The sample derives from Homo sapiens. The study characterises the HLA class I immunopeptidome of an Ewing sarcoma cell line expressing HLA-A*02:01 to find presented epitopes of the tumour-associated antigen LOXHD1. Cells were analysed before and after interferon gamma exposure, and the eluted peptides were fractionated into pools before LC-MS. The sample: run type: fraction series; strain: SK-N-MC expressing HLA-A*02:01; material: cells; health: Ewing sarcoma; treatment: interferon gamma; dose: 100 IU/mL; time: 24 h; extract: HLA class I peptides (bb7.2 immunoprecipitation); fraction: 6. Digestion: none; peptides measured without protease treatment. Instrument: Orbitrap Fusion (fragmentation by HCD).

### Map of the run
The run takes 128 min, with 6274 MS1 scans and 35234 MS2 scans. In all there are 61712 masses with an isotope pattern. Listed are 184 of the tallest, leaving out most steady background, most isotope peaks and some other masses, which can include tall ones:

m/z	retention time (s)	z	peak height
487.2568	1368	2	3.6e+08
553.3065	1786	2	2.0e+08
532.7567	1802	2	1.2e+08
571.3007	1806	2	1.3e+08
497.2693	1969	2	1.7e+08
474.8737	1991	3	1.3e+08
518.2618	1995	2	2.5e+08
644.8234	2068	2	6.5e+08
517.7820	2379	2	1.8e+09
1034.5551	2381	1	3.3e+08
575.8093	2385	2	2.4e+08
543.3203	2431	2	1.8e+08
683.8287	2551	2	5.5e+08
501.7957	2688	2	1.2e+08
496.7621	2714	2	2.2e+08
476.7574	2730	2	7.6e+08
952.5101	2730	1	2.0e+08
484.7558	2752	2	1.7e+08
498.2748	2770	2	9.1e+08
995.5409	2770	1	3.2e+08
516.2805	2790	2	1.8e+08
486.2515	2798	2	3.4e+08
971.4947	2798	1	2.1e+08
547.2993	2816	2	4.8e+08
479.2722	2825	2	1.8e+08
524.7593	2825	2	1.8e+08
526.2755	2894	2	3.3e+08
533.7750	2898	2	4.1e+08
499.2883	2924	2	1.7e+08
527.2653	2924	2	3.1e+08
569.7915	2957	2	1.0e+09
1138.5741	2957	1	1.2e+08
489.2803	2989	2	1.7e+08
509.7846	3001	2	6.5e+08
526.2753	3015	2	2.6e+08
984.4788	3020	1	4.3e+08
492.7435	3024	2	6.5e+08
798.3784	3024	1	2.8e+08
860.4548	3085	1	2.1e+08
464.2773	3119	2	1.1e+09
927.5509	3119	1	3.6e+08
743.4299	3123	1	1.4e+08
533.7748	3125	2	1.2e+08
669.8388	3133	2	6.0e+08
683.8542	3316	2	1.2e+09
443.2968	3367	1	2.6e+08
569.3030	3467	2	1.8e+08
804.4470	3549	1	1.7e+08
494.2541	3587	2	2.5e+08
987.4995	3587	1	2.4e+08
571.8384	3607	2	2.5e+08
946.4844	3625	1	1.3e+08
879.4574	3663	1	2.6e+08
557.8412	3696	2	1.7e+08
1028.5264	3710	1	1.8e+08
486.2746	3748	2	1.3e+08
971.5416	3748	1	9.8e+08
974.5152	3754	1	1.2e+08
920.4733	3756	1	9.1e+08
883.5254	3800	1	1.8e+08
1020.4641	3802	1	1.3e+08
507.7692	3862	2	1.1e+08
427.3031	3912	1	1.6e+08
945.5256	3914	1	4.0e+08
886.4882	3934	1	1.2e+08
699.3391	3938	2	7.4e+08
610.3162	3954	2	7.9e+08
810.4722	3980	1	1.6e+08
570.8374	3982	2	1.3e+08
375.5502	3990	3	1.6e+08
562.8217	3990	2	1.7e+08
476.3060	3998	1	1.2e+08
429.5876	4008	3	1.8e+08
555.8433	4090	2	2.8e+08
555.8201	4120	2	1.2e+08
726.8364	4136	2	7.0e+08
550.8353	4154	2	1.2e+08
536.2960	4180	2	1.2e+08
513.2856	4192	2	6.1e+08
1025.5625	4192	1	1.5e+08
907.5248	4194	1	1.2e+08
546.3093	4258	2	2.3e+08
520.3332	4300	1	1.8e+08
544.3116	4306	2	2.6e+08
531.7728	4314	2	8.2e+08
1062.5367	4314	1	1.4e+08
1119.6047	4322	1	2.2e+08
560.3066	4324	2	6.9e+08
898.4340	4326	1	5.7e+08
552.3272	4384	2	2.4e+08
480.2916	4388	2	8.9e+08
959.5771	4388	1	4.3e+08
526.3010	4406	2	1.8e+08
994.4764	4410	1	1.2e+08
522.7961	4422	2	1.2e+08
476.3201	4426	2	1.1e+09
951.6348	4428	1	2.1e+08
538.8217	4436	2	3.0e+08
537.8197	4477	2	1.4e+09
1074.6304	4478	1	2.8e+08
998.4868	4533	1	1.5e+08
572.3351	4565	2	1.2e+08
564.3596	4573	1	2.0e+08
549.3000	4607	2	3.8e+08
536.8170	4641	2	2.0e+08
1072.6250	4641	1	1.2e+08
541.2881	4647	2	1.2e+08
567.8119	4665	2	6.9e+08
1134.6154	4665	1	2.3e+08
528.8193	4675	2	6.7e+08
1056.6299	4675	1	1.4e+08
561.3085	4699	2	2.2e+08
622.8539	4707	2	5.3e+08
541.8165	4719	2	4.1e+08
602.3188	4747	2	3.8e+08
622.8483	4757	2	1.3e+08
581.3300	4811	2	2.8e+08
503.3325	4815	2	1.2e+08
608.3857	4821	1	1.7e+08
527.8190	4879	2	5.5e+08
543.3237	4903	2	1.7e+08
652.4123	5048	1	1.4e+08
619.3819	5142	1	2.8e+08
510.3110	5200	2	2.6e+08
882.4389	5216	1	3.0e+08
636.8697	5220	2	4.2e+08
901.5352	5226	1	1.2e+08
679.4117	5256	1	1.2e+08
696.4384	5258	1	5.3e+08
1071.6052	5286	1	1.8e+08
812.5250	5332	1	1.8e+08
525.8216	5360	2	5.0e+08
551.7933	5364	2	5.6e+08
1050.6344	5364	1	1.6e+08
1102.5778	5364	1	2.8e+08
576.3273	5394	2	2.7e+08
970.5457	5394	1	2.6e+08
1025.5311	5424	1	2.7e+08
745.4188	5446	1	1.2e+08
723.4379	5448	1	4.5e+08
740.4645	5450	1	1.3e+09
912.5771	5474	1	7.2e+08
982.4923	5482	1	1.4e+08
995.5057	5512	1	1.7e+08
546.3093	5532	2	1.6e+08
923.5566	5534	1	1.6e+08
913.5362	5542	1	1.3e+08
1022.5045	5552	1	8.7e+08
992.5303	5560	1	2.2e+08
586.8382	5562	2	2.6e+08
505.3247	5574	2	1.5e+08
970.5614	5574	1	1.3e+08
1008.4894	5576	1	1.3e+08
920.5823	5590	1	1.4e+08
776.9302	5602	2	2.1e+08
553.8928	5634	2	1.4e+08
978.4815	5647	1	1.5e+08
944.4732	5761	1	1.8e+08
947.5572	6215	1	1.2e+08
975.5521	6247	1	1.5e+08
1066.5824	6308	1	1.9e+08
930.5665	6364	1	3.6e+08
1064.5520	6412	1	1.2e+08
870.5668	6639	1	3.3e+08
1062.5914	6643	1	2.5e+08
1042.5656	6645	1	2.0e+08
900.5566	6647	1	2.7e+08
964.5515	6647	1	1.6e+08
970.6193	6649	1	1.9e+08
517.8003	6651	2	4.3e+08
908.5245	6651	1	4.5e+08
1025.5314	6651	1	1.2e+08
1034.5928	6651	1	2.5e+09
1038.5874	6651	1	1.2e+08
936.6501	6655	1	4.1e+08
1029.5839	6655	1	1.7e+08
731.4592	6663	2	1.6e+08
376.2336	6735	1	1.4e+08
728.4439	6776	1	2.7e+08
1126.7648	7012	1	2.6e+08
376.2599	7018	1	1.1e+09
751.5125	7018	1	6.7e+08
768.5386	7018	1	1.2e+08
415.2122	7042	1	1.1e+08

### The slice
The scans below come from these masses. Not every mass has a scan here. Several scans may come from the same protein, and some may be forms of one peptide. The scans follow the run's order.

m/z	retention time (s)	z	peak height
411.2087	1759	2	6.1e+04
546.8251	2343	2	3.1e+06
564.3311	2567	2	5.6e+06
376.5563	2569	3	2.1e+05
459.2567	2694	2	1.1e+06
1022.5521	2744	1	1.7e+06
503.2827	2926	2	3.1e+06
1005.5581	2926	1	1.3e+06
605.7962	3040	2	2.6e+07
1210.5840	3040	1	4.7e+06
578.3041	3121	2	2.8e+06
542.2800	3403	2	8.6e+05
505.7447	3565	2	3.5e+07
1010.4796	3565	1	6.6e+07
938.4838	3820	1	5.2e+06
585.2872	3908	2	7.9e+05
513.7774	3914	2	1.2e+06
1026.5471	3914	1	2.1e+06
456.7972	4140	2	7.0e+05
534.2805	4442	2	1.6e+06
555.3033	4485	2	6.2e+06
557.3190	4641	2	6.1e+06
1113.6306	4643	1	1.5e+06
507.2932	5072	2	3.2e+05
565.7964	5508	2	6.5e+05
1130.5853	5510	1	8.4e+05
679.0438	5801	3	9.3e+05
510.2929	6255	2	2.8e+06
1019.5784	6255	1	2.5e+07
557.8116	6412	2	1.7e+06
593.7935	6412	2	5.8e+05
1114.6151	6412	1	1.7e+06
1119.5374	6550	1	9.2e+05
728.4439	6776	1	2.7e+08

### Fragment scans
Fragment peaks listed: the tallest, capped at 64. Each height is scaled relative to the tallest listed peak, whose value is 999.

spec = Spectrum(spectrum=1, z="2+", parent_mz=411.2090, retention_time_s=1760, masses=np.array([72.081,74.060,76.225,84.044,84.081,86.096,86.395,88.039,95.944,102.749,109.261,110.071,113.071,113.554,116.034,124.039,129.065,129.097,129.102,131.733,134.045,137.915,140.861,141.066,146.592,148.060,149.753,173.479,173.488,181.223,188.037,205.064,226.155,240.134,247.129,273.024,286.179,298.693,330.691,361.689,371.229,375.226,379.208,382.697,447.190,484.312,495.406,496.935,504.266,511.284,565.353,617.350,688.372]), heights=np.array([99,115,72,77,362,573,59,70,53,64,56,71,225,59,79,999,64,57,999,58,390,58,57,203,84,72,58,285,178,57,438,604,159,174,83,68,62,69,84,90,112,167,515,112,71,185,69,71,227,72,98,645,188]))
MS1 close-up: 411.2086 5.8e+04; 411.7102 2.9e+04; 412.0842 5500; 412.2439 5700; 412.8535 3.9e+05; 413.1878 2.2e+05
Suggested sequence: none found

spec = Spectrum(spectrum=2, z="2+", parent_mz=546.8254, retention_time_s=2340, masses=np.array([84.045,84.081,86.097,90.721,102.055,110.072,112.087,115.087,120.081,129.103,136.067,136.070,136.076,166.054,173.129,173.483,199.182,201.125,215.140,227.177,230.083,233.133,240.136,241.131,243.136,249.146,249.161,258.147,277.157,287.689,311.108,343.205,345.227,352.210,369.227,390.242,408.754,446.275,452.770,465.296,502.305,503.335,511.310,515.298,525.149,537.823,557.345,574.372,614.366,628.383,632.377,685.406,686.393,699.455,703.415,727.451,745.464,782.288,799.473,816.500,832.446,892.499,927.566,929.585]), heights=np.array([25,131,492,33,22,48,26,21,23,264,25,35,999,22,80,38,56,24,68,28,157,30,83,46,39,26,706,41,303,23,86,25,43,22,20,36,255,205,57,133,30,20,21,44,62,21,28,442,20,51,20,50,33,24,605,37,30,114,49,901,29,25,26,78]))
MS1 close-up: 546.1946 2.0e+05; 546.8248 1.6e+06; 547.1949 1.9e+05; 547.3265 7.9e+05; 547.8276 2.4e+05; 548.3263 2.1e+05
Suggested sequence: YLLEKTRVA
Estimated confidence: very strong
Fragment annotation:
84.045 → imm. E-H2O
84.081 → imm. K-NH3
86.097 → imm. L/I
102.055 → imm. E
112.087 → imm. R-NH3
136.076 → imm. Y
199.182 → int LL-CO
215.140 → int LE-CO
227.177 → int LL
240.136 → int EK-H2O
243.136 → int LE
249.161 → a2
258.147 → int EK
277.157 → b2
287.689 → y5++
343.205 → y6-H2O++
345.227 → y3
352.210 → y6++
390.242 → b3
408.754 → y7++
446.275 → y4
452.770 → b7++
465.296 → y8++
502.305 → b8++
515.298 → int EKTR
537.823 → parent-H2O++
557.345 → y5-NH3
574.372 → y5
685.406 → y6-H2O
686.393 → y6-NH3
703.415 → y6
799.473 → y7-NH3
816.500 → y7
929.585 → y8

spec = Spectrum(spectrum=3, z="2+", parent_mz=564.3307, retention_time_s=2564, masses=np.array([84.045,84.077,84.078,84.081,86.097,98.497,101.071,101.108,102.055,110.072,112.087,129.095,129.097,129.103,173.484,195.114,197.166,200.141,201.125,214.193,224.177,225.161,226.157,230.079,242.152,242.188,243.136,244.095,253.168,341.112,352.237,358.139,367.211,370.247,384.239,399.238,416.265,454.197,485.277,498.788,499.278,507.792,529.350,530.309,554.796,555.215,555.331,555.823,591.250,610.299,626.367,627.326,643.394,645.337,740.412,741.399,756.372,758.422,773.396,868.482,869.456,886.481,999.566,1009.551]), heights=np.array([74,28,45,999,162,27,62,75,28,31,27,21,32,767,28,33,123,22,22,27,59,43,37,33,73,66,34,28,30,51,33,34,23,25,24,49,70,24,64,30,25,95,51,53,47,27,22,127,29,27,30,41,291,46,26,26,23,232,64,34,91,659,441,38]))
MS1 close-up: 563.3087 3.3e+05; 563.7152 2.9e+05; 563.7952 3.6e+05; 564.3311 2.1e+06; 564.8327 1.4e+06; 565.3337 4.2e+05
Suggested sequence: KLQDNLRQL
Estimated confidence: very strong
Fragment annotation:
84.045 → imm. Q-NH3
84.081 → imm. K-NH3
86.097 → imm. L/I
101.071 → imm. Q
101.108 → a1
112.087 → imm. R-NH3
214.193 → a2
224.177 → b2-H2O
225.161 → b2-NH3
230.079 → int DN
242.152 → y2-H2O
242.188 → b2
243.136 → y2-NH3
244.095 → int QD
352.237 → b3-H2O
358.139 → int QDN
370.247 → b3
384.239 → int NLR
399.238 → y3-NH3
416.265 → y3
485.277 → b4
498.788 → b8++
529.350 → y4
555.331 → parent-H2O++
555.823 → parent-NH3++
626.367 → y5-NH3
643.394 → y5
740.412 → y6-H2O
741.399 → y6-NH3
758.422 → y6
869.456 → y7-NH3
886.481 → y7
999.566 → y8

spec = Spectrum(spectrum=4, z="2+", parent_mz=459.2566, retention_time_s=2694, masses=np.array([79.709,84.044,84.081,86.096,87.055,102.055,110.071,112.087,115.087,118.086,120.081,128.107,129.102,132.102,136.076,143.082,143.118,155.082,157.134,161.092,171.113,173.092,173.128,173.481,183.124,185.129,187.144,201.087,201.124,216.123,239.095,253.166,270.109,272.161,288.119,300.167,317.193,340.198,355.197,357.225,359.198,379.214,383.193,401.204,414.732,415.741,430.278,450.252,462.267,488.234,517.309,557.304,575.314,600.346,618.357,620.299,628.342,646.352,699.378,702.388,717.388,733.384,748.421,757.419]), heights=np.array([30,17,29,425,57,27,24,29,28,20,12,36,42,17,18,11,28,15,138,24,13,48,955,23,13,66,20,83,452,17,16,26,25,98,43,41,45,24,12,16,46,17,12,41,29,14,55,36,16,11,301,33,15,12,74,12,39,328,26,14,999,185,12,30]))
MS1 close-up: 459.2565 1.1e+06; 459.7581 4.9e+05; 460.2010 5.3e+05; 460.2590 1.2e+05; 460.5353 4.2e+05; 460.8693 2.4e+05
Suggested sequence: SLAESLRAA
Estimated confidence: very strong
Fragment annotation:
84.044 → imm. E-H2O
86.096 → imm. L/I
102.055 → imm. E
112.087 → imm. R-NH3
143.082 → y2-H2O
157.134 → int LA-CO
161.092 → y2
173.092 → int AE-CO
173.128 → a2
185.129 → int LA
201.087 → int AE
201.124 → b2
270.109 → int AES-H2O
272.161 → b3
288.119 → int AES
300.167 → y3-NH3
317.193 → y3
357.225 → int SLR
359.198 → y7++
379.214 → b7++
383.193 → b4-H2O
401.204 → b4
414.732 → b8++
415.741 → y8++
430.278 → y4
450.252 → parent-H2O++
488.234 → b5
517.309 → y5
628.342 → y6-H2O
646.352 → y6
699.378 → y7-H2O
717.388 → y7
757.419 → b7

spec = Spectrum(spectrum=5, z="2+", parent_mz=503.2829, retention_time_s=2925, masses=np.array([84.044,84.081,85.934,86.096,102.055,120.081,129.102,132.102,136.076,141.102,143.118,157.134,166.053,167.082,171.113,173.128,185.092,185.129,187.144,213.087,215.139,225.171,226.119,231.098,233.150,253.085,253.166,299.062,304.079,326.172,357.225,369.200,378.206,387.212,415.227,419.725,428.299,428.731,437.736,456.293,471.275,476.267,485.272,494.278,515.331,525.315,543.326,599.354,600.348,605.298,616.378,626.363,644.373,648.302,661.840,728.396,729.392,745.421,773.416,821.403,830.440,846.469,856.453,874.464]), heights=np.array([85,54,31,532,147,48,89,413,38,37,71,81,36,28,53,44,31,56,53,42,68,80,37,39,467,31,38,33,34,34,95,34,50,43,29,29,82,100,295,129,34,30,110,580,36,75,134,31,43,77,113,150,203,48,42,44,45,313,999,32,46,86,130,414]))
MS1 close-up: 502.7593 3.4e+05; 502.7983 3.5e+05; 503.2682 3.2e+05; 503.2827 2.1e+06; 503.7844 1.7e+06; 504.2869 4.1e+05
Suggested sequence: RLSVSTETL
Estimated confidence: very strong
Fragment annotation:
84.044 → imm. E-H2O
86.096 → imm. L/I
102.055 → imm. E
132.102 → y1
213.087 → int TE-H2O
215.139 → y2-H2O
231.098 → int TE
233.150 → y2
253.166 → b2-NH3
357.225 → b3
378.206 → b7-H2O++
387.212 → b7++
428.299 → a4
428.731 → b8-H2O++
437.736 → b8++
456.293 → b4
494.278 → parent-H2O++
515.331 → a5
525.315 → b5-H2O
543.326 → b5
616.378 → a6
626.363 → b6-H2O
644.373 → b6
745.421 → a7
773.416 → b7
846.469 → a8
856.453 → b8-H2O
874.464 → b8

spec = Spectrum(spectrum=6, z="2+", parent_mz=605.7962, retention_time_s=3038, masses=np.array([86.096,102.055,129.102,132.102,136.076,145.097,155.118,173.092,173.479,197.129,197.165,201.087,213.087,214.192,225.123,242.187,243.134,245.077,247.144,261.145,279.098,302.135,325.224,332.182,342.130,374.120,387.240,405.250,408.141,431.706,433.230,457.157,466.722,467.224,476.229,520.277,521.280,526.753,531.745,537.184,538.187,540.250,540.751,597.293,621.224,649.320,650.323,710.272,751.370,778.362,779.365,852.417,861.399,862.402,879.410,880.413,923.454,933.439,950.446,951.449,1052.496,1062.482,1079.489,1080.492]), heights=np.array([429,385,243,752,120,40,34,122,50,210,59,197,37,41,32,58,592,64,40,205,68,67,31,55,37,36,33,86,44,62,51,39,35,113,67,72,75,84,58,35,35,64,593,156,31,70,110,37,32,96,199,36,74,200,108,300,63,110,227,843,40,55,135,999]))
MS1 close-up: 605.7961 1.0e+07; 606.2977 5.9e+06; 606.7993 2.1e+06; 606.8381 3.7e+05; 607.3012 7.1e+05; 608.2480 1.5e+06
Suggested sequence: KIYDEETAEL
Estimated confidence: very strong
Fragment annotation:
86.096 → imm. L/I
102.055 → imm. E
132.102 → y1
136.076 → imm. Y
214.192 → a2
242.187 → b2
243.134 → y2-H2O
261.145 → y2
302.135 → int ETA
332.182 → y3
374.120 → int DEE
387.240 → b3-H2O
405.250 → b3
408.141 → int YDE
433.230 → y4
466.722 → b8-H2O++
520.277 → b4
537.184 → int YDEE
540.250 → b9++
649.320 → b5
778.362 → b6
861.399 → b7-H2O
879.410 → b7
950.446 → b8
1079.489 → b9

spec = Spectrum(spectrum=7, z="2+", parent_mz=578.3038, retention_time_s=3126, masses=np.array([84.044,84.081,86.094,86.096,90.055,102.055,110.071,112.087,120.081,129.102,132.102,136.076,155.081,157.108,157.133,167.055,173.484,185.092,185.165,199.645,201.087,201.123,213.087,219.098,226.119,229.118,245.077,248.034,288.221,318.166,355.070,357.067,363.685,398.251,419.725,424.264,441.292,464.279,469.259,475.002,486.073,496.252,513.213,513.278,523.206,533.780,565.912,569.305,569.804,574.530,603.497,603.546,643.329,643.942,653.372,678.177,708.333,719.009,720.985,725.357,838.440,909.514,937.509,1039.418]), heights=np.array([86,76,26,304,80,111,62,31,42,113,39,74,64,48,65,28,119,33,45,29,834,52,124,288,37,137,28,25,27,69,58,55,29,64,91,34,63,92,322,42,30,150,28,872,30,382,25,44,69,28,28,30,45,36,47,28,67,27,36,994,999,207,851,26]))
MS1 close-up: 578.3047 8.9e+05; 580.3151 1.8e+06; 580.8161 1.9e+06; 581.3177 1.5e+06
Suggested sequence: RQLDPDLVEA
Estimated confidence: strong
Fragment annotation:
84.044 → imm. E-H2O
86.096 → imm. L/I
90.055 → y1
102.055 → imm. E
112.087 → imm. R-NH3
185.092 → int DP-CO
201.087 → y2-H2O
201.123 → int LD-CO
213.087 → int DP
219.098 → y2
229.118 → int LD
318.166 → y3
398.251 → b3
419.725 → b7++
469.259 → b8++
496.252 → b4-NH3
513.278 → b4
533.780 → b9++
643.329 → y6
708.333 → b6-NH3
725.357 → b6
838.440 → b7
909.514 → a8
937.509 → b8

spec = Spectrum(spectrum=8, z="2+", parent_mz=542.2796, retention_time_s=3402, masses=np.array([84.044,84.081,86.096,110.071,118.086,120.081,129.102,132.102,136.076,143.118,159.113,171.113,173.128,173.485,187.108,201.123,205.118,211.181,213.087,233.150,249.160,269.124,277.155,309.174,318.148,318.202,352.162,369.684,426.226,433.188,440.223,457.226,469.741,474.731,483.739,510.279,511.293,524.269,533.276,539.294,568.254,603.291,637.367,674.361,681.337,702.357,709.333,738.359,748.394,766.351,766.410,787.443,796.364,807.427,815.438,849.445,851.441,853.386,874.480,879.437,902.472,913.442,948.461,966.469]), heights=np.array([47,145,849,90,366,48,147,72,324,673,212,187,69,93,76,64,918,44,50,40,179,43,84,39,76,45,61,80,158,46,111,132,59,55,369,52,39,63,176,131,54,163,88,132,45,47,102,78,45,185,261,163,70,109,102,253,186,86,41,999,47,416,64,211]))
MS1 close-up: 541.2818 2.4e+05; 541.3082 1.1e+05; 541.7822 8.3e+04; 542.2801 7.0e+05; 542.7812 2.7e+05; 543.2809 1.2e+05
Suggested sequence: GLM[+15.9949]ERYLSV
Estimated confidence: very strong
Fragment annotation:
84.044 → imm. E-H2O
86.096 → imm. L/I
118.086 → y1
136.076 → imm. Y
143.118 → a2
171.113 → b2
173.128 → int LS-CO
187.108 → y2-H2O
201.123 → int LS
205.118 → y2
249.160 → int YL-CO
277.155 → int YL
318.148 → b3
318.202 → y3
433.188 → int M[+15.9949]ER
440.223 → b7++
457.226 → y7++
474.731 → b8-H2O++
483.739 → b8++
510.279 → parent-CH4SO++
533.276 → parent-H2O++
539.294 → b5-CH4SO
603.291 → b5
637.367 → y5
702.357 → b6-CH4SO
738.359 → a6
748.394 → y6-H2O
766.351 → b6
766.410 → y6
815.438 → b7-CH4SO
849.445 → y7-CH4SO
851.441 → a7
879.437 → b7
902.472 → b8-CH4SO
913.442 → y7
948.461 → b8-H2O
966.469 → b8

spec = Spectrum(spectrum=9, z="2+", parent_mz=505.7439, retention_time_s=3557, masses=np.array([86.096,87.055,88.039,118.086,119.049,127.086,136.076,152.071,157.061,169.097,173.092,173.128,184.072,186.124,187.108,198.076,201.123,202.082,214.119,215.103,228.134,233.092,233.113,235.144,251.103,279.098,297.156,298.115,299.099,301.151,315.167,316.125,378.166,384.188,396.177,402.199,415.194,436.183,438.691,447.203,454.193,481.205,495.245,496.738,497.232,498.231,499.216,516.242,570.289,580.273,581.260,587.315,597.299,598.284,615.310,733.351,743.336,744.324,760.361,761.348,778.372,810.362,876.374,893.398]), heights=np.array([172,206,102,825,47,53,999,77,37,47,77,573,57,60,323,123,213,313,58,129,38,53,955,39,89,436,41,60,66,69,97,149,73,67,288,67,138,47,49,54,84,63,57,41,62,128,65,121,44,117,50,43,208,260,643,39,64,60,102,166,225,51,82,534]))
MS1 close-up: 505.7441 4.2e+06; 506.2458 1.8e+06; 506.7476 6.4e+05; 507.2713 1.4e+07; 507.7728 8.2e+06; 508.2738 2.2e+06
Suggested sequence: SLNSNVYDV
Estimated confidence: very strong
Fragment annotation:
86.096 → imm. L/I
87.055 → imm. N
88.039 → imm. D
118.086 → y1
136.076 → imm. Y
173.128 → a2
184.072 → int NS-H2O
186.124 → int NV-CO
201.123 → b2
202.082 → int NS
214.119 → int NV
215.103 → y2-H2O
228.134 → int LN
233.113 → y2
251.103 → int YD-CO
279.098 → int YD
297.156 → b3-H2O
298.115 → int NSN-H2O
301.151 → int SNV
315.167 → b3
316.125 → int NSN
378.166 → y3-H2O
384.188 → b4-H2O
396.177 → y3
402.199 → b4
415.194 → int NSNV
495.245 → y4
496.738 → parent-H2O++
497.232 → parent-NH3++
498.231 → b5-H2O
499.216 → b5-NH3
516.242 → b5
587.315 → a6
597.299 → b6-H2O
598.284 → b6-NH3
615.310 → b6
760.361 → b7-H2O
761.348 → b7-NH3
778.372 → b7
810.362 → y7
876.374 → b8-NH3
893.398 → b8

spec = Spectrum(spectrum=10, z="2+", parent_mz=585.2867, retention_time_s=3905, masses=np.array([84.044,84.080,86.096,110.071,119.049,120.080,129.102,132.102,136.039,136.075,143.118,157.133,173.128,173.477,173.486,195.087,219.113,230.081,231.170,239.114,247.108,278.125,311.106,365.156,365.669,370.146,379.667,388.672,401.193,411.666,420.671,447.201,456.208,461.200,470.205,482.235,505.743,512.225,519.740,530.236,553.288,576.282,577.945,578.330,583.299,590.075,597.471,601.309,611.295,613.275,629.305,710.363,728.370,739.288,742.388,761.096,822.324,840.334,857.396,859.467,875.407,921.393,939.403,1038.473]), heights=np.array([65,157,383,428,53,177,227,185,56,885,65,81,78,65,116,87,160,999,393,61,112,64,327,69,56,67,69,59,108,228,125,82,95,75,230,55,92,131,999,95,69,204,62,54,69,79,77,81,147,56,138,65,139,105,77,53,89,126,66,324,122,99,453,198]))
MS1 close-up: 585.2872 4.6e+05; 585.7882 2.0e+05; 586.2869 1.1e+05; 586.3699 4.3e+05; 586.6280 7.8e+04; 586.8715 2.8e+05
Suggested sequence: YM[+15.9949]FSGHTVVL
Estimated confidence: strong
Fragment annotation:
86.096 → imm. L/I
110.071 → imm. H
120.080 → imm. F
132.102 → y1
136.075 → imm. Y
195.087 → int GH
231.170 → y2
239.114 → int HT
247.108 → b2-CH4SO
311.106 → b2
370.146 → b6++
411.666 → b7-H2O++
420.671 → b7++
461.200 → b8-H2O++
470.205 → b8++
519.740 → b9++
553.288 → parent-CH4SO++
576.282 → parent-H2O++
739.288 → b6
822.324 → b7-H2O
840.334 → b7
859.467 → y8
875.407 → b8-CH4SO
921.393 → b8-H2O
939.403 → b8
1038.473 → b9

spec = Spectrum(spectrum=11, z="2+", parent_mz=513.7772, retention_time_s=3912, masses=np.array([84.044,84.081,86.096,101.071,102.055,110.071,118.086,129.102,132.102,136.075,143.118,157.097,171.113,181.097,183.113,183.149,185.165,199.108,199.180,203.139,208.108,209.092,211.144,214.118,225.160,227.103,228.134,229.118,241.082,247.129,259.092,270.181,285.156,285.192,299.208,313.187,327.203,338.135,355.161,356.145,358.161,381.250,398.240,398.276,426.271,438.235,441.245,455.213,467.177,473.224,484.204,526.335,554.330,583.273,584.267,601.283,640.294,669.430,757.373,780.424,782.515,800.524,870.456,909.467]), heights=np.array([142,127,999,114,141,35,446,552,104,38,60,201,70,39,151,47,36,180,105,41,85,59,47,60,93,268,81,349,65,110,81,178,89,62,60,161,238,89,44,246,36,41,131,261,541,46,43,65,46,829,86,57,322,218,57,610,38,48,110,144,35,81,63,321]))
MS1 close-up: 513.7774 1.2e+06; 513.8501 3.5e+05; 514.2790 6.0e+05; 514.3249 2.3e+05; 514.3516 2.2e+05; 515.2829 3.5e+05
Suggested sequence: GVIGVQPEEV
Estimated confidence: very strong
Fragment annotation:
84.044 → imm. E-H2O
86.096 → imm. L/I
101.071 → imm. Q
102.055 → imm. E
118.086 → y1
129.102 → a2
143.118 → int IG-CO
157.097 → b2
171.113 → int IG
199.108 → int PE-CO
209.092 → int PE-H2O
227.103 → int PE
228.134 → int VQ
229.118 → y2-H2O
241.082 → int EE-H2O
247.129 → y2
259.092 → int EE
270.181 → b3
285.156 → int GVQ
299.208 → a4
327.203 → b4
338.135 → int PEE-H2O
355.161 → int QPE
356.145 → int PEE
358.161 → y3-H2O
398.240 → int IGVQ
398.276 → a5
426.271 → b5
455.213 → y4-H2O
473.224 → y4
484.204 → int QPEE
526.335 → a6
554.330 → b6
583.273 → y5-H2O
601.283 → y5
757.373 → y7
780.424 → b8
870.456 → y8
909.467 → b9

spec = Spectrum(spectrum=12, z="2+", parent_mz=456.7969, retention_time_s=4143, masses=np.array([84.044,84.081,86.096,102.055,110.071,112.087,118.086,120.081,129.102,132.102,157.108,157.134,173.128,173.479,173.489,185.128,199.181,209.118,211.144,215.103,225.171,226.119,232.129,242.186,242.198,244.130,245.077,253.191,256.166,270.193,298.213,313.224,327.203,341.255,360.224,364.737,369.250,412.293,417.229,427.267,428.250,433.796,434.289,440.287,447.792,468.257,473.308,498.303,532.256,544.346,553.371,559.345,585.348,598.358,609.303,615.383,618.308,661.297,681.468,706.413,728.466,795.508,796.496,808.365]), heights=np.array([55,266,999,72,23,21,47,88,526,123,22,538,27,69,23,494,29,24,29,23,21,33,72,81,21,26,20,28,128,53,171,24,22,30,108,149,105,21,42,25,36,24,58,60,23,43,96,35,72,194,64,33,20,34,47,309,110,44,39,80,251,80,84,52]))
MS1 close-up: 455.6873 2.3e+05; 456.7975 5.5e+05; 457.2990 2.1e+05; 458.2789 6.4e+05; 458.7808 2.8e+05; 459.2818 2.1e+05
Suggested sequence: ALLAALKNV
Estimated confidence: very strong
Fragment annotation:
84.081 → imm. K-NH3
86.096 → imm. L/I
118.086 → y1
157.134 → a2
185.128 → b2
215.103 → y2-NH3
232.129 → y2
242.186 → int LK
256.166 → int LAA
298.213 → b3
313.224 → int ALK
341.255 → a4
360.224 → y3
364.737 → y7++
369.250 → b4
412.293 → a5
427.267 → int ALKN
440.287 → b5
447.792 → parent-H2O++
473.308 → y4
544.346 → y5
553.371 → b6
598.358 → y6-NH3
615.383 → y6
681.468 → b7
728.466 → y7
795.508 → b8

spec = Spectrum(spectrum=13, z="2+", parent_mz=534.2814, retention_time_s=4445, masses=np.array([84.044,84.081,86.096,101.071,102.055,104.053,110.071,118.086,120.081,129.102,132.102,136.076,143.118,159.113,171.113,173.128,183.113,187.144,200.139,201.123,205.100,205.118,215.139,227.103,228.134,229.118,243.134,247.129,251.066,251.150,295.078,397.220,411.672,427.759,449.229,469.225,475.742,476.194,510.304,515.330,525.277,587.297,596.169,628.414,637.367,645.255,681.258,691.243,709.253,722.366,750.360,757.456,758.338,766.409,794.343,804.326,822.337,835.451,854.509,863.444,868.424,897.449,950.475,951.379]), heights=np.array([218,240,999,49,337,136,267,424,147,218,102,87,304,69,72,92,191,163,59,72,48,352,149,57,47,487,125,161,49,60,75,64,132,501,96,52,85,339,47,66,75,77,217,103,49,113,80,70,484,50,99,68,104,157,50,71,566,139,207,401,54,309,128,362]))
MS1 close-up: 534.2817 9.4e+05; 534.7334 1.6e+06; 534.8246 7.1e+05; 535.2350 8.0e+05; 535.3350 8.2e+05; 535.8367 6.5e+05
Compared with scan 8, this peptide measures about 16.00 Da lighter. Recurring here: scan 8's b2, y1, y2, y5 and y6. Shifted by that mass, divided by the ion's charge: scan 8's b5 to 587.297, b6 to 750.360, b7 to 863.444, b8 to 950.475, b8++ to 475.742.
Suggested sequence: GLMERYLSV
Estimated confidence: very strong
Fragment annotation:
84.044 → imm. E-H2O
86.096 → imm. L/I
102.055 → imm. E
104.053 → imm. M
118.086 → y1
136.076 → imm. Y
143.118 → a2
171.113 → b2
205.118 → y2
449.229 → y7++
475.742 → b8++
525.277 → parent-H2O++
587.297 → b5
637.367 → y5
722.366 → a6
750.360 → b6
766.409 → y6
835.451 → a7
863.444 → b7
897.449 → y7
950.475 → b8
Probable second peptide in the scan: TLPELVQRL, charge 2, m/z 534.82; its peaks: y1 132.102, b2 215.139, y4 515.330, y5 628.414, y6 757.456, y7 854.509

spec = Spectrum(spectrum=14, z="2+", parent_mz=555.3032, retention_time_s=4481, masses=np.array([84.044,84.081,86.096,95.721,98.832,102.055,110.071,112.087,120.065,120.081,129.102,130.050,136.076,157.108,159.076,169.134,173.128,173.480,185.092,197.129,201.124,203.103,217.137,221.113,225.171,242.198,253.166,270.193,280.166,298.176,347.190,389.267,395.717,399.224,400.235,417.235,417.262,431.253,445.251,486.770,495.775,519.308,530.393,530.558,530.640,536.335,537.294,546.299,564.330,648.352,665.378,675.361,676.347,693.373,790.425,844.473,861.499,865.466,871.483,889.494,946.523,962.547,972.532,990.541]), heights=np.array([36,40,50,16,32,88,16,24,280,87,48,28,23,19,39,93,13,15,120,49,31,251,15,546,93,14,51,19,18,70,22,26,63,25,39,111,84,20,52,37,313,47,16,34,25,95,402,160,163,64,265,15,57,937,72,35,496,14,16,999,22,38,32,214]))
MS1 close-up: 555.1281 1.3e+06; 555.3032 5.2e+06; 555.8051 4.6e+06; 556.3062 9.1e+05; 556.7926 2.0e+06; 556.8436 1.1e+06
Suggested sequence: RLFFEPVTT
Estimated confidence: very strong
Fragment annotation:
84.044 → imm. E-H2O
86.096 → imm. L/I
102.055 → y1-H2O
112.087 → imm. R-NH3
120.065 → y1
120.081 → imm. F
169.134 → int PV-CO
173.128 → int VT-CO
197.129 → int PV
201.124 → int VT
203.103 → y2-H2O
221.113 → y2
242.198 → a2
253.166 → b2-NH3
270.193 → b2
280.166 → int PVT-H2O
298.176 → int PVT
347.190 → b5++
389.267 → a3
395.717 → b6++
399.224 → y4-H2O
400.235 → b3-NH3
417.235 → y4
417.262 → b3
445.251 → b7++
486.770 → b8-H2O++
495.775 → b8++
536.335 → a4
546.299 → parent-H2O++
564.330 → b4
665.378 → a5
675.361 → b5-H2O
676.347 → b5-NH3
693.373 → b5
790.425 → b6
861.499 → a7
871.483 → b7-H2O
889.494 → b7
962.547 → a8
972.532 → b8-H2O
990.541 → b8

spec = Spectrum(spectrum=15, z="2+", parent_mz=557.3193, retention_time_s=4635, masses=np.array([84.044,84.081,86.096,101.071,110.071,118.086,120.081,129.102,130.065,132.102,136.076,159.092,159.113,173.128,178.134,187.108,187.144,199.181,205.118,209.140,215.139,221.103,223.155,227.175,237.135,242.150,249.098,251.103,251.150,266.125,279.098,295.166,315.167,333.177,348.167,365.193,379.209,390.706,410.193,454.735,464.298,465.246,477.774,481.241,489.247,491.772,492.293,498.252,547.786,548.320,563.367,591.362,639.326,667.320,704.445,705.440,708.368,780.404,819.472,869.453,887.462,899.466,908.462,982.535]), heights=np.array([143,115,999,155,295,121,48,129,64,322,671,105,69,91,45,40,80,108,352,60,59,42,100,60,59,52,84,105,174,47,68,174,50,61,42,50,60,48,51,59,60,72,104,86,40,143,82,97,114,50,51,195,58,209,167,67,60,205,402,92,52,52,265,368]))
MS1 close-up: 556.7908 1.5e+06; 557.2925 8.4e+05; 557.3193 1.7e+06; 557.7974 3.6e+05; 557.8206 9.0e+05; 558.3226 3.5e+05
Suggested sequence: ILQHVIDYI
Estimated confidence: very strong
Fragment annotation:
84.044 → imm. Q-NH3
86.096 → imm. L/I
101.071 → imm. Q
110.071 → imm. H
132.102 → y1
136.076 → imm. Y
199.181 → a2
209.140 → int HV-CO
227.175 → b2
237.135 → int HV
242.150 → int LQ
251.103 → int DY-CO
266.125 → int QH
279.098 → int DY
295.166 → y2
365.193 → int QHV
379.209 → int LQH
410.193 → y3
464.298 → a4
465.246 → int HVID
491.772 → b8++
492.293 → b4
563.367 → a5
591.362 → b5
704.445 → b6
819.472 → b7
869.453 → y7-H2O
887.462 → y7
982.535 → b8
Probable second peptide in the scan: HLTEWLQSV, charge 2, m/z 556.79; its peaks: y1 118.086, y2 205.118, b2 251.150, y3 333.177, b4 481.241, b5 667.320, b6 780.404, b7 908.462

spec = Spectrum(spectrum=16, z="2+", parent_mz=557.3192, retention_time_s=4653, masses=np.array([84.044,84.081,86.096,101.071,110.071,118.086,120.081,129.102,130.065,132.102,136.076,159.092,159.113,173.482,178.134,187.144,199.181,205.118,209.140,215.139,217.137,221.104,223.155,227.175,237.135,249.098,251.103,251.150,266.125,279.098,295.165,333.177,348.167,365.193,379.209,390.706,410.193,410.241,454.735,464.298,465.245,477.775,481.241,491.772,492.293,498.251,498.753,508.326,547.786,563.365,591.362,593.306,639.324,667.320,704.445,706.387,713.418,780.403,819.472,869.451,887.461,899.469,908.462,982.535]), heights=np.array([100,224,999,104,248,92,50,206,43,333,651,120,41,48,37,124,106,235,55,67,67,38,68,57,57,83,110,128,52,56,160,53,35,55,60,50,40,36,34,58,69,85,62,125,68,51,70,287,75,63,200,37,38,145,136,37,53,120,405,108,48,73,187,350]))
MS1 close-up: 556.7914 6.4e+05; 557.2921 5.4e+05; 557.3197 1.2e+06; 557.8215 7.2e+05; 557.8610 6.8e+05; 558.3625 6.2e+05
The same precursor as scan 15 and at about the same time. Shared peaks include that scan's b6, b7, b8, b8++, y1, y2, y3 and y7.
Suggested sequence: ILQHVIDYI
Estimated confidence: very strong
Fragment annotation:
84.044 → imm. Q-NH3
86.096 → imm. L/I
101.071 → imm. Q
110.071 → imm. H
132.102 → y1
136.076 → imm. Y
199.181 → a2
209.140 → int HV-CO
227.175 → b2
237.135 → int HV
251.103 → int DY-CO
266.125 → int QH
279.098 → int DY
295.165 → y2
365.193 → int QHV
379.209 → int LQH
410.193 → y3
410.241 → b7++
464.298 → a4
465.245 → int HVID
491.772 → b8++
492.293 → b4
563.365 → a5
591.362 → b5
704.445 → b6
819.472 → b7
869.451 → y7-H2O
887.461 → y7
982.535 → b8
Probable second peptide in the scan: HLTEWLQSV, charge 2, m/z 556.79; its peaks: y1 118.086, y2 205.118, b2 251.150, y3 333.177, b4 481.241, b5 667.320, b6 780.403, b7 908.462

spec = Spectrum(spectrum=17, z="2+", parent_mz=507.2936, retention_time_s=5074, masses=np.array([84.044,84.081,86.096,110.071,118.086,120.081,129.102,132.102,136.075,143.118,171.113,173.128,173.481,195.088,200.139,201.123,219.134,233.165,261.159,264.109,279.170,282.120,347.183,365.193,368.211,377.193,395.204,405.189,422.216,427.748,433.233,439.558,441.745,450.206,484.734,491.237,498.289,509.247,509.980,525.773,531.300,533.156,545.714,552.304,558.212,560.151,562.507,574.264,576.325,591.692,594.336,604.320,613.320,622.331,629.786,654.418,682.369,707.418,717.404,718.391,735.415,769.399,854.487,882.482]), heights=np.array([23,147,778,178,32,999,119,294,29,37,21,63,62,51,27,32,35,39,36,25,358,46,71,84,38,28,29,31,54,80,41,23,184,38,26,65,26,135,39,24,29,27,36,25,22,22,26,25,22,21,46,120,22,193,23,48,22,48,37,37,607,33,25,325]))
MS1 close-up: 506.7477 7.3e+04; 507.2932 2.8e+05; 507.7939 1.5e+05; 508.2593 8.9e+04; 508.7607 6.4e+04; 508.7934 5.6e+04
Suggested sequence: NLHGSILFL
Estimated confidence: very strong
Fragment annotation:
86.096 → imm. L/I
110.071 → imm. H
120.081 → imm. F
132.102 → y1
173.128 → int SI-CO
195.088 → int HG
200.139 → a2
201.123 → int SI
261.159 → y2-H2O
264.109 → int HGS-H2O
279.170 → y2
282.120 → int HGS
347.183 → b3-H2O
365.193 → b3
368.211 → b7++
395.204 → int LHGS
405.189 → b4-NH3
422.216 → b4
433.233 → b8-NH3++
441.745 → b8++
491.237 → b5-H2O
498.289 → parent-H2O++
509.247 → b5
594.336 → a6
604.320 → b6-H2O
622.331 → b6
707.418 → a7
717.404 → b7-H2O
718.391 → b7-NH3
735.415 → b7
854.487 → a8
882.482 → b8

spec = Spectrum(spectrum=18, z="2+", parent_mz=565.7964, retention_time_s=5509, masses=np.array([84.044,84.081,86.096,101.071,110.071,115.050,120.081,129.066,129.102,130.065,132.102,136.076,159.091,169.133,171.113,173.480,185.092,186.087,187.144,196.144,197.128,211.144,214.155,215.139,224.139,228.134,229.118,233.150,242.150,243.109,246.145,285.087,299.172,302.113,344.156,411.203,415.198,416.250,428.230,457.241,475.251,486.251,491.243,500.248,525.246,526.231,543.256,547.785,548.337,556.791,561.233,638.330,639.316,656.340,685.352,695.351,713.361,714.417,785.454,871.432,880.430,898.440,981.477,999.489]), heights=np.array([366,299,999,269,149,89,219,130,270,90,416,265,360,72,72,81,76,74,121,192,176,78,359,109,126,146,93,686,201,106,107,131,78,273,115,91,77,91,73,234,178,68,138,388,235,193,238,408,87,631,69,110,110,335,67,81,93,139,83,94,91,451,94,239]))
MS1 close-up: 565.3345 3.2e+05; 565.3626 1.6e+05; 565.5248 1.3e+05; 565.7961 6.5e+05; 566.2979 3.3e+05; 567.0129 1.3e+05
Suggested sequence: QIWDIGGQTI
Estimated confidence: very strong
Fragment annotation:
84.044 → imm. Q-NH3
86.096 → imm. L/I
101.071 → a1
115.050 → int GG
132.102 → y1
159.091 → imm. W
171.113 → int IG
186.087 → int GQ
214.155 → a2
215.139 → y2-H2O
224.139 → b2-H2O
228.134 → int IGG
229.118 → int DI
233.150 → y2
242.150 → b2
243.109 → int GGQ
302.113 → int WD
344.156 → int GGQT
411.203 → b3-NH3
415.198 → int IWD
428.230 → b3
457.241 → y5-H2O
475.251 → y5
525.246 → b4-H2O
526.231 → b4-NH3
543.256 → b4
556.791 → parent-H2O++
638.330 → b5-H2O
639.316 → b5-NH3
656.340 → b5
685.352 → y7-H2O
695.351 → b6-H2O
713.361 → b6
871.432 → y8-H2O
880.430 → b8-H2O
898.440 → b8
981.477 → b9-H2O
999.489 → b9

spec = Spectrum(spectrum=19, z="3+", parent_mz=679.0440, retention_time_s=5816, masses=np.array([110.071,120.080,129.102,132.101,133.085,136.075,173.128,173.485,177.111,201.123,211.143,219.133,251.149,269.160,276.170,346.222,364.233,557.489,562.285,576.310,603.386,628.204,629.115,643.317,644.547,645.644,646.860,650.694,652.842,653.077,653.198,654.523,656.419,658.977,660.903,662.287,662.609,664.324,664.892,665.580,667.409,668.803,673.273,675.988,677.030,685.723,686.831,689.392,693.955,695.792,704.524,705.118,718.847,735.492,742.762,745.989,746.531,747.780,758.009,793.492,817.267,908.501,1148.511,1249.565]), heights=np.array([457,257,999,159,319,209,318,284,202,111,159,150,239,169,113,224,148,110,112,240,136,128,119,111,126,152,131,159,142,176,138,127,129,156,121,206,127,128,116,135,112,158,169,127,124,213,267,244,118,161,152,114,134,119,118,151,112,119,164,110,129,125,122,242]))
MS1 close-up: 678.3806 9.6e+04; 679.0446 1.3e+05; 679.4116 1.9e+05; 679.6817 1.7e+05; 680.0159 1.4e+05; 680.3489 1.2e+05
Suggested sequence: unidentified

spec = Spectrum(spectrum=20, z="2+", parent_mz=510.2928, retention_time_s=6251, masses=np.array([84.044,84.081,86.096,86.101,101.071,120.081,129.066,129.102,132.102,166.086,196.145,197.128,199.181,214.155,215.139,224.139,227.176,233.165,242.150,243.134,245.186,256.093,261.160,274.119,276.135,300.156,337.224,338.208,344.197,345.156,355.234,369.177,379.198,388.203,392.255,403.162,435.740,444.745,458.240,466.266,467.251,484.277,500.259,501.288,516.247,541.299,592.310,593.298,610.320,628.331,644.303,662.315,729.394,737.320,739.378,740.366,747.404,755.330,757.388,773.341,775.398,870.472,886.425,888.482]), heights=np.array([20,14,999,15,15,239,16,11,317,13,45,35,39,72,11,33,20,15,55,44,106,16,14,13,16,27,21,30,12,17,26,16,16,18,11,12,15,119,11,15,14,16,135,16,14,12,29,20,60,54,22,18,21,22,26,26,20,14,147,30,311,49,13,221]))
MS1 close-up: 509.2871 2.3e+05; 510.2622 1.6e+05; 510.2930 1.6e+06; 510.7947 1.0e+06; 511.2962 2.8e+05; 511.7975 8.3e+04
Suggested sequence: QILEGSFLL
Estimated confidence: very strong
Fragment annotation:
84.044 → imm. E-H2O
86.096 → imm. L/I
101.071 → a1
120.081 → imm. F
132.102 → y1
214.155 → a2
215.139 → int LE-CO
224.139 → b2-H2O
227.176 → y2-H2O
233.165 → int FL-CO
242.150 → b2
243.134 → int LE
245.186 → y2
261.160 → int FL
300.156 → int LEG
337.224 → b3-H2O
338.208 → b3-NH3
355.234 → b3
392.255 → y3
466.266 → b4-H2O
467.251 → b4-NH3
484.277 → b4
501.288 → parent-H2O++
541.299 → b5
610.320 → b6-H2O
628.331 → b6
747.404 → a7
757.388 → b7-H2O
775.398 → b7
870.472 → b8-H2O
888.482 → b8

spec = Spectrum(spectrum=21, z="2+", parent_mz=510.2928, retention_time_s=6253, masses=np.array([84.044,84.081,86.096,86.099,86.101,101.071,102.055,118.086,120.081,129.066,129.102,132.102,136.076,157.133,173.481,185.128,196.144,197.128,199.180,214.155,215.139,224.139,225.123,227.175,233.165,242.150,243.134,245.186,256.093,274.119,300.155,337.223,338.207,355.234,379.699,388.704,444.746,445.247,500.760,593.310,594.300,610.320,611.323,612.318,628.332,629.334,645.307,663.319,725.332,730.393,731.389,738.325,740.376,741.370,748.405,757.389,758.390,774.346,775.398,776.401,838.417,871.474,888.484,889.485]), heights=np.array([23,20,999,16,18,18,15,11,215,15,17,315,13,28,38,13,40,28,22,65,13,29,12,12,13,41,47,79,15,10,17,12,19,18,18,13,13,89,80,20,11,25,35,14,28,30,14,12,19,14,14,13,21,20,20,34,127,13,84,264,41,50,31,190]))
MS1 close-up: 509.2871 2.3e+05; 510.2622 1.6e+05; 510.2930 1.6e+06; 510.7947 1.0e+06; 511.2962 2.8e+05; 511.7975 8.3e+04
The same precursor as scan 20 and at about the same time. The peaks in common include scan 20's b2, b3, b6, b7, b8, y1 and y2.
Suggested sequence: QILEGSFLL
Estimated confidence: very strong
Fragment annotation:
84.044 → imm. E-H2O
86.096 → imm. L/I
101.071 → a1
102.055 → imm. E
120.081 → imm. F
132.102 → y1
214.155 → a2
215.139 → int LE-CO
224.139 → b2-H2O
225.123 → b2-NH3
227.175 → y2-H2O
242.150 → b2
243.134 → int LE
245.186 → y2
300.155 → int LEG
337.223 → b3-H2O
338.207 → b3-NH3
355.234 → b3
610.320 → b6-H2O
628.332 → b6
757.389 → b7-H2O
775.398 → b7
888.484 → b8

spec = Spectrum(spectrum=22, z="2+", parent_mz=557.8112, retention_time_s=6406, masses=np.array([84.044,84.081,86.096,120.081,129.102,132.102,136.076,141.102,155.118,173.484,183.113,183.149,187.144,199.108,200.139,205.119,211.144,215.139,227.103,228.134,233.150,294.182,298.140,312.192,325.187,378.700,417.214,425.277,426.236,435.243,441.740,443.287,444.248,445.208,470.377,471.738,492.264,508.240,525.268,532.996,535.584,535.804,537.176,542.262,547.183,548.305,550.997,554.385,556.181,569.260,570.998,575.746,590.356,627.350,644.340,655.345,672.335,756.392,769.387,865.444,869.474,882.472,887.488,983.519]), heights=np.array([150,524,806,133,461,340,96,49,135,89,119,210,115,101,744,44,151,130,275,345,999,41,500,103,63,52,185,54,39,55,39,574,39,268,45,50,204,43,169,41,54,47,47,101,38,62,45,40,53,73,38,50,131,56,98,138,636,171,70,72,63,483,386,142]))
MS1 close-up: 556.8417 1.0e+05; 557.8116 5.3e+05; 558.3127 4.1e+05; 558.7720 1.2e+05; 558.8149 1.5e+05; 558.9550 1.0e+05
Suggested sequence: NLPEAFPITL
Estimated confidence: very strong
Fragment annotation:
84.044 → imm. E-H2O
86.096 → imm. L/I
120.081 → imm. F
132.102 → y1
183.149 → int LP-CO
199.108 → int PE-CO
200.139 → a2
211.144 → int LP
215.139 → y2-H2O
227.103 → int PE
228.134 → b2
233.150 → y2
294.182 → int PIT-H2O
298.140 → int PEA
312.192 → int PIT
325.187 → b3
425.277 → y4-H2O
443.287 → y4
445.208 → int PEAF
508.240 → b5-NH3
525.268 → b5
542.262 → int PEAFP
590.356 → y5
644.340 → a6
655.345 → int PEAFPI
672.335 → b6
769.387 → b7
865.444 → b8-NH3
869.474 → y8-H2O
882.472 → b8
887.488 → y8
983.519 → b9

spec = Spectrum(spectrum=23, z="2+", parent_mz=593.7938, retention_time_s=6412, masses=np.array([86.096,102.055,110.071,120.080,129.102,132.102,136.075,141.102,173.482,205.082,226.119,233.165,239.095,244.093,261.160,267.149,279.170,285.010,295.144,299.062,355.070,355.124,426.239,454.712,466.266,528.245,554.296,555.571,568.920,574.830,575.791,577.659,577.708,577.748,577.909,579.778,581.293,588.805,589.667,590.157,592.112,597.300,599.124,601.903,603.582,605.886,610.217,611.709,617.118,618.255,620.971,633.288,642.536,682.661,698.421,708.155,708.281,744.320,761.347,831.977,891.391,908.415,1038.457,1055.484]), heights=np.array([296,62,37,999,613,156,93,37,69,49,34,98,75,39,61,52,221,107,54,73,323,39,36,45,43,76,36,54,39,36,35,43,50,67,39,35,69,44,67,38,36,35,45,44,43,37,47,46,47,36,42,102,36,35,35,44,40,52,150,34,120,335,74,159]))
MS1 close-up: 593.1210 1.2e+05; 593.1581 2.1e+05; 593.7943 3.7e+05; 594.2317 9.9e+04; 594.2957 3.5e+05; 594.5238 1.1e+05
Suggested sequence: FLENEQFFL
Estimated confidence: very strong
Fragment annotation:
86.096 → imm. L/I
102.055 → imm. E
120.080 → imm. F
132.102 → y1
233.165 → a2
244.093 → int EN
261.160 → b2
267.149 → int FF-CO
279.170 → y2
295.144 → int FF
426.239 → y3
554.296 → y4
633.288 → b5
744.320 → b6-NH3
761.347 → b6
891.391 → b7-NH3
908.415 → b7
1038.457 → b8-NH3
1055.484 → b8

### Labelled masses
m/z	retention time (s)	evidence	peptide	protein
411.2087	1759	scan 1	unknown	-
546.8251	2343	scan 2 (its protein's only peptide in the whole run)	YLLEKTRVA	MYO19 (rests on one peptide)
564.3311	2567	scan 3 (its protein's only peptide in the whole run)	KLQDNLRQL	MED30 (rests on one peptide)
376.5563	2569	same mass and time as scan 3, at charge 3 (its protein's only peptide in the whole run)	KLQDNLRQL	MED30 (rests on one peptide)
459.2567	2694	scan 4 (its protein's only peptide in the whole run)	SLAESLRAA	AGGF1 (rests on one peptide)
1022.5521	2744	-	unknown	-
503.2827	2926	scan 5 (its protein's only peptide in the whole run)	RLSVSTETL	LRRC58 (rests on one peptide)
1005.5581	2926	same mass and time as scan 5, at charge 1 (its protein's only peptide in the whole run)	RLSVSTETL	LRRC58 (rests on one peptide)
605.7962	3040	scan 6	KIYDEETAEL	LONRF1
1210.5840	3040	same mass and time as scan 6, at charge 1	KIYDEETAEL	LONRF1
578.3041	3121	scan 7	RQLDPDLVEA	VCPIP1
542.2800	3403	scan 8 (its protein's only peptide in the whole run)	GLM[+15.9949]ERYLSV	AKNA (rests on one peptide)
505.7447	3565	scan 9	SLNSNVYDV	VCPIP1
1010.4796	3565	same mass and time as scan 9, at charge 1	SLNSNVYDV	VCPIP1
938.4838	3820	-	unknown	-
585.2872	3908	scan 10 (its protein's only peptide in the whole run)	YM[+15.9949]FSGHTVVL	SAMD8 (rests on one peptide)
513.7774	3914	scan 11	GVIGVQPEEV	VCPIP1
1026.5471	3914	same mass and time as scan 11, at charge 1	GVIGVQPEEV	VCPIP1
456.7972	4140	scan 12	ALLAALKNV	EXOSC8
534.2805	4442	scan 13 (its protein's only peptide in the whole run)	GLMERYLSV	AKNA (rests on one peptide)
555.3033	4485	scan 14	RLFFEPVTT	LONRF1
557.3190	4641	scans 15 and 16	ILQHVIDYI	ID2 (or a close relative)
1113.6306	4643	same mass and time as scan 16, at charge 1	ILQHVIDYI	ID2 (or a close relative)
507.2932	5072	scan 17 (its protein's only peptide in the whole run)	NLHGSILFL	P2RY6 (rests on one peptide)
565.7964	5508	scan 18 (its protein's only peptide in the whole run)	QIWDIGGQTI	RAB28 (rests on one peptide)
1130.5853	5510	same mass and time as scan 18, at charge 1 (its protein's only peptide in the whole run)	QIWDIGGQTI	RAB28 (rests on one peptide)
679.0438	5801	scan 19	unknown	-
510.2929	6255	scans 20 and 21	QILEGSFLL	ELF4
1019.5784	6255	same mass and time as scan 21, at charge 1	QILEGSFLL	ELF4
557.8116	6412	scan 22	NLPEAFPITL	VCPIP1
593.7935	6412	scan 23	FLENEQFFL	FBF1
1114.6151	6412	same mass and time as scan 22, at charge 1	NLPEAFPITL	VCPIP1
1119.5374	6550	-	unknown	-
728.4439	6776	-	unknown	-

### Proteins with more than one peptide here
- Scans 6 and 14: 2 peptides of LON peptidase N-terminal domain and RING finger protein 1 (LONRF1, Q17RB8). These scans cover residues 484-492 and 552-561 of its 773 residues.
- Scans 7, 9, 11 and 22: 4 peptides of Deubiquitinating protein VCPIP1 (VCPIP1, Q96JH7). These scans cover residues 444-453, 587-596, 617-625 and 1095-1104 of its 1222 residues.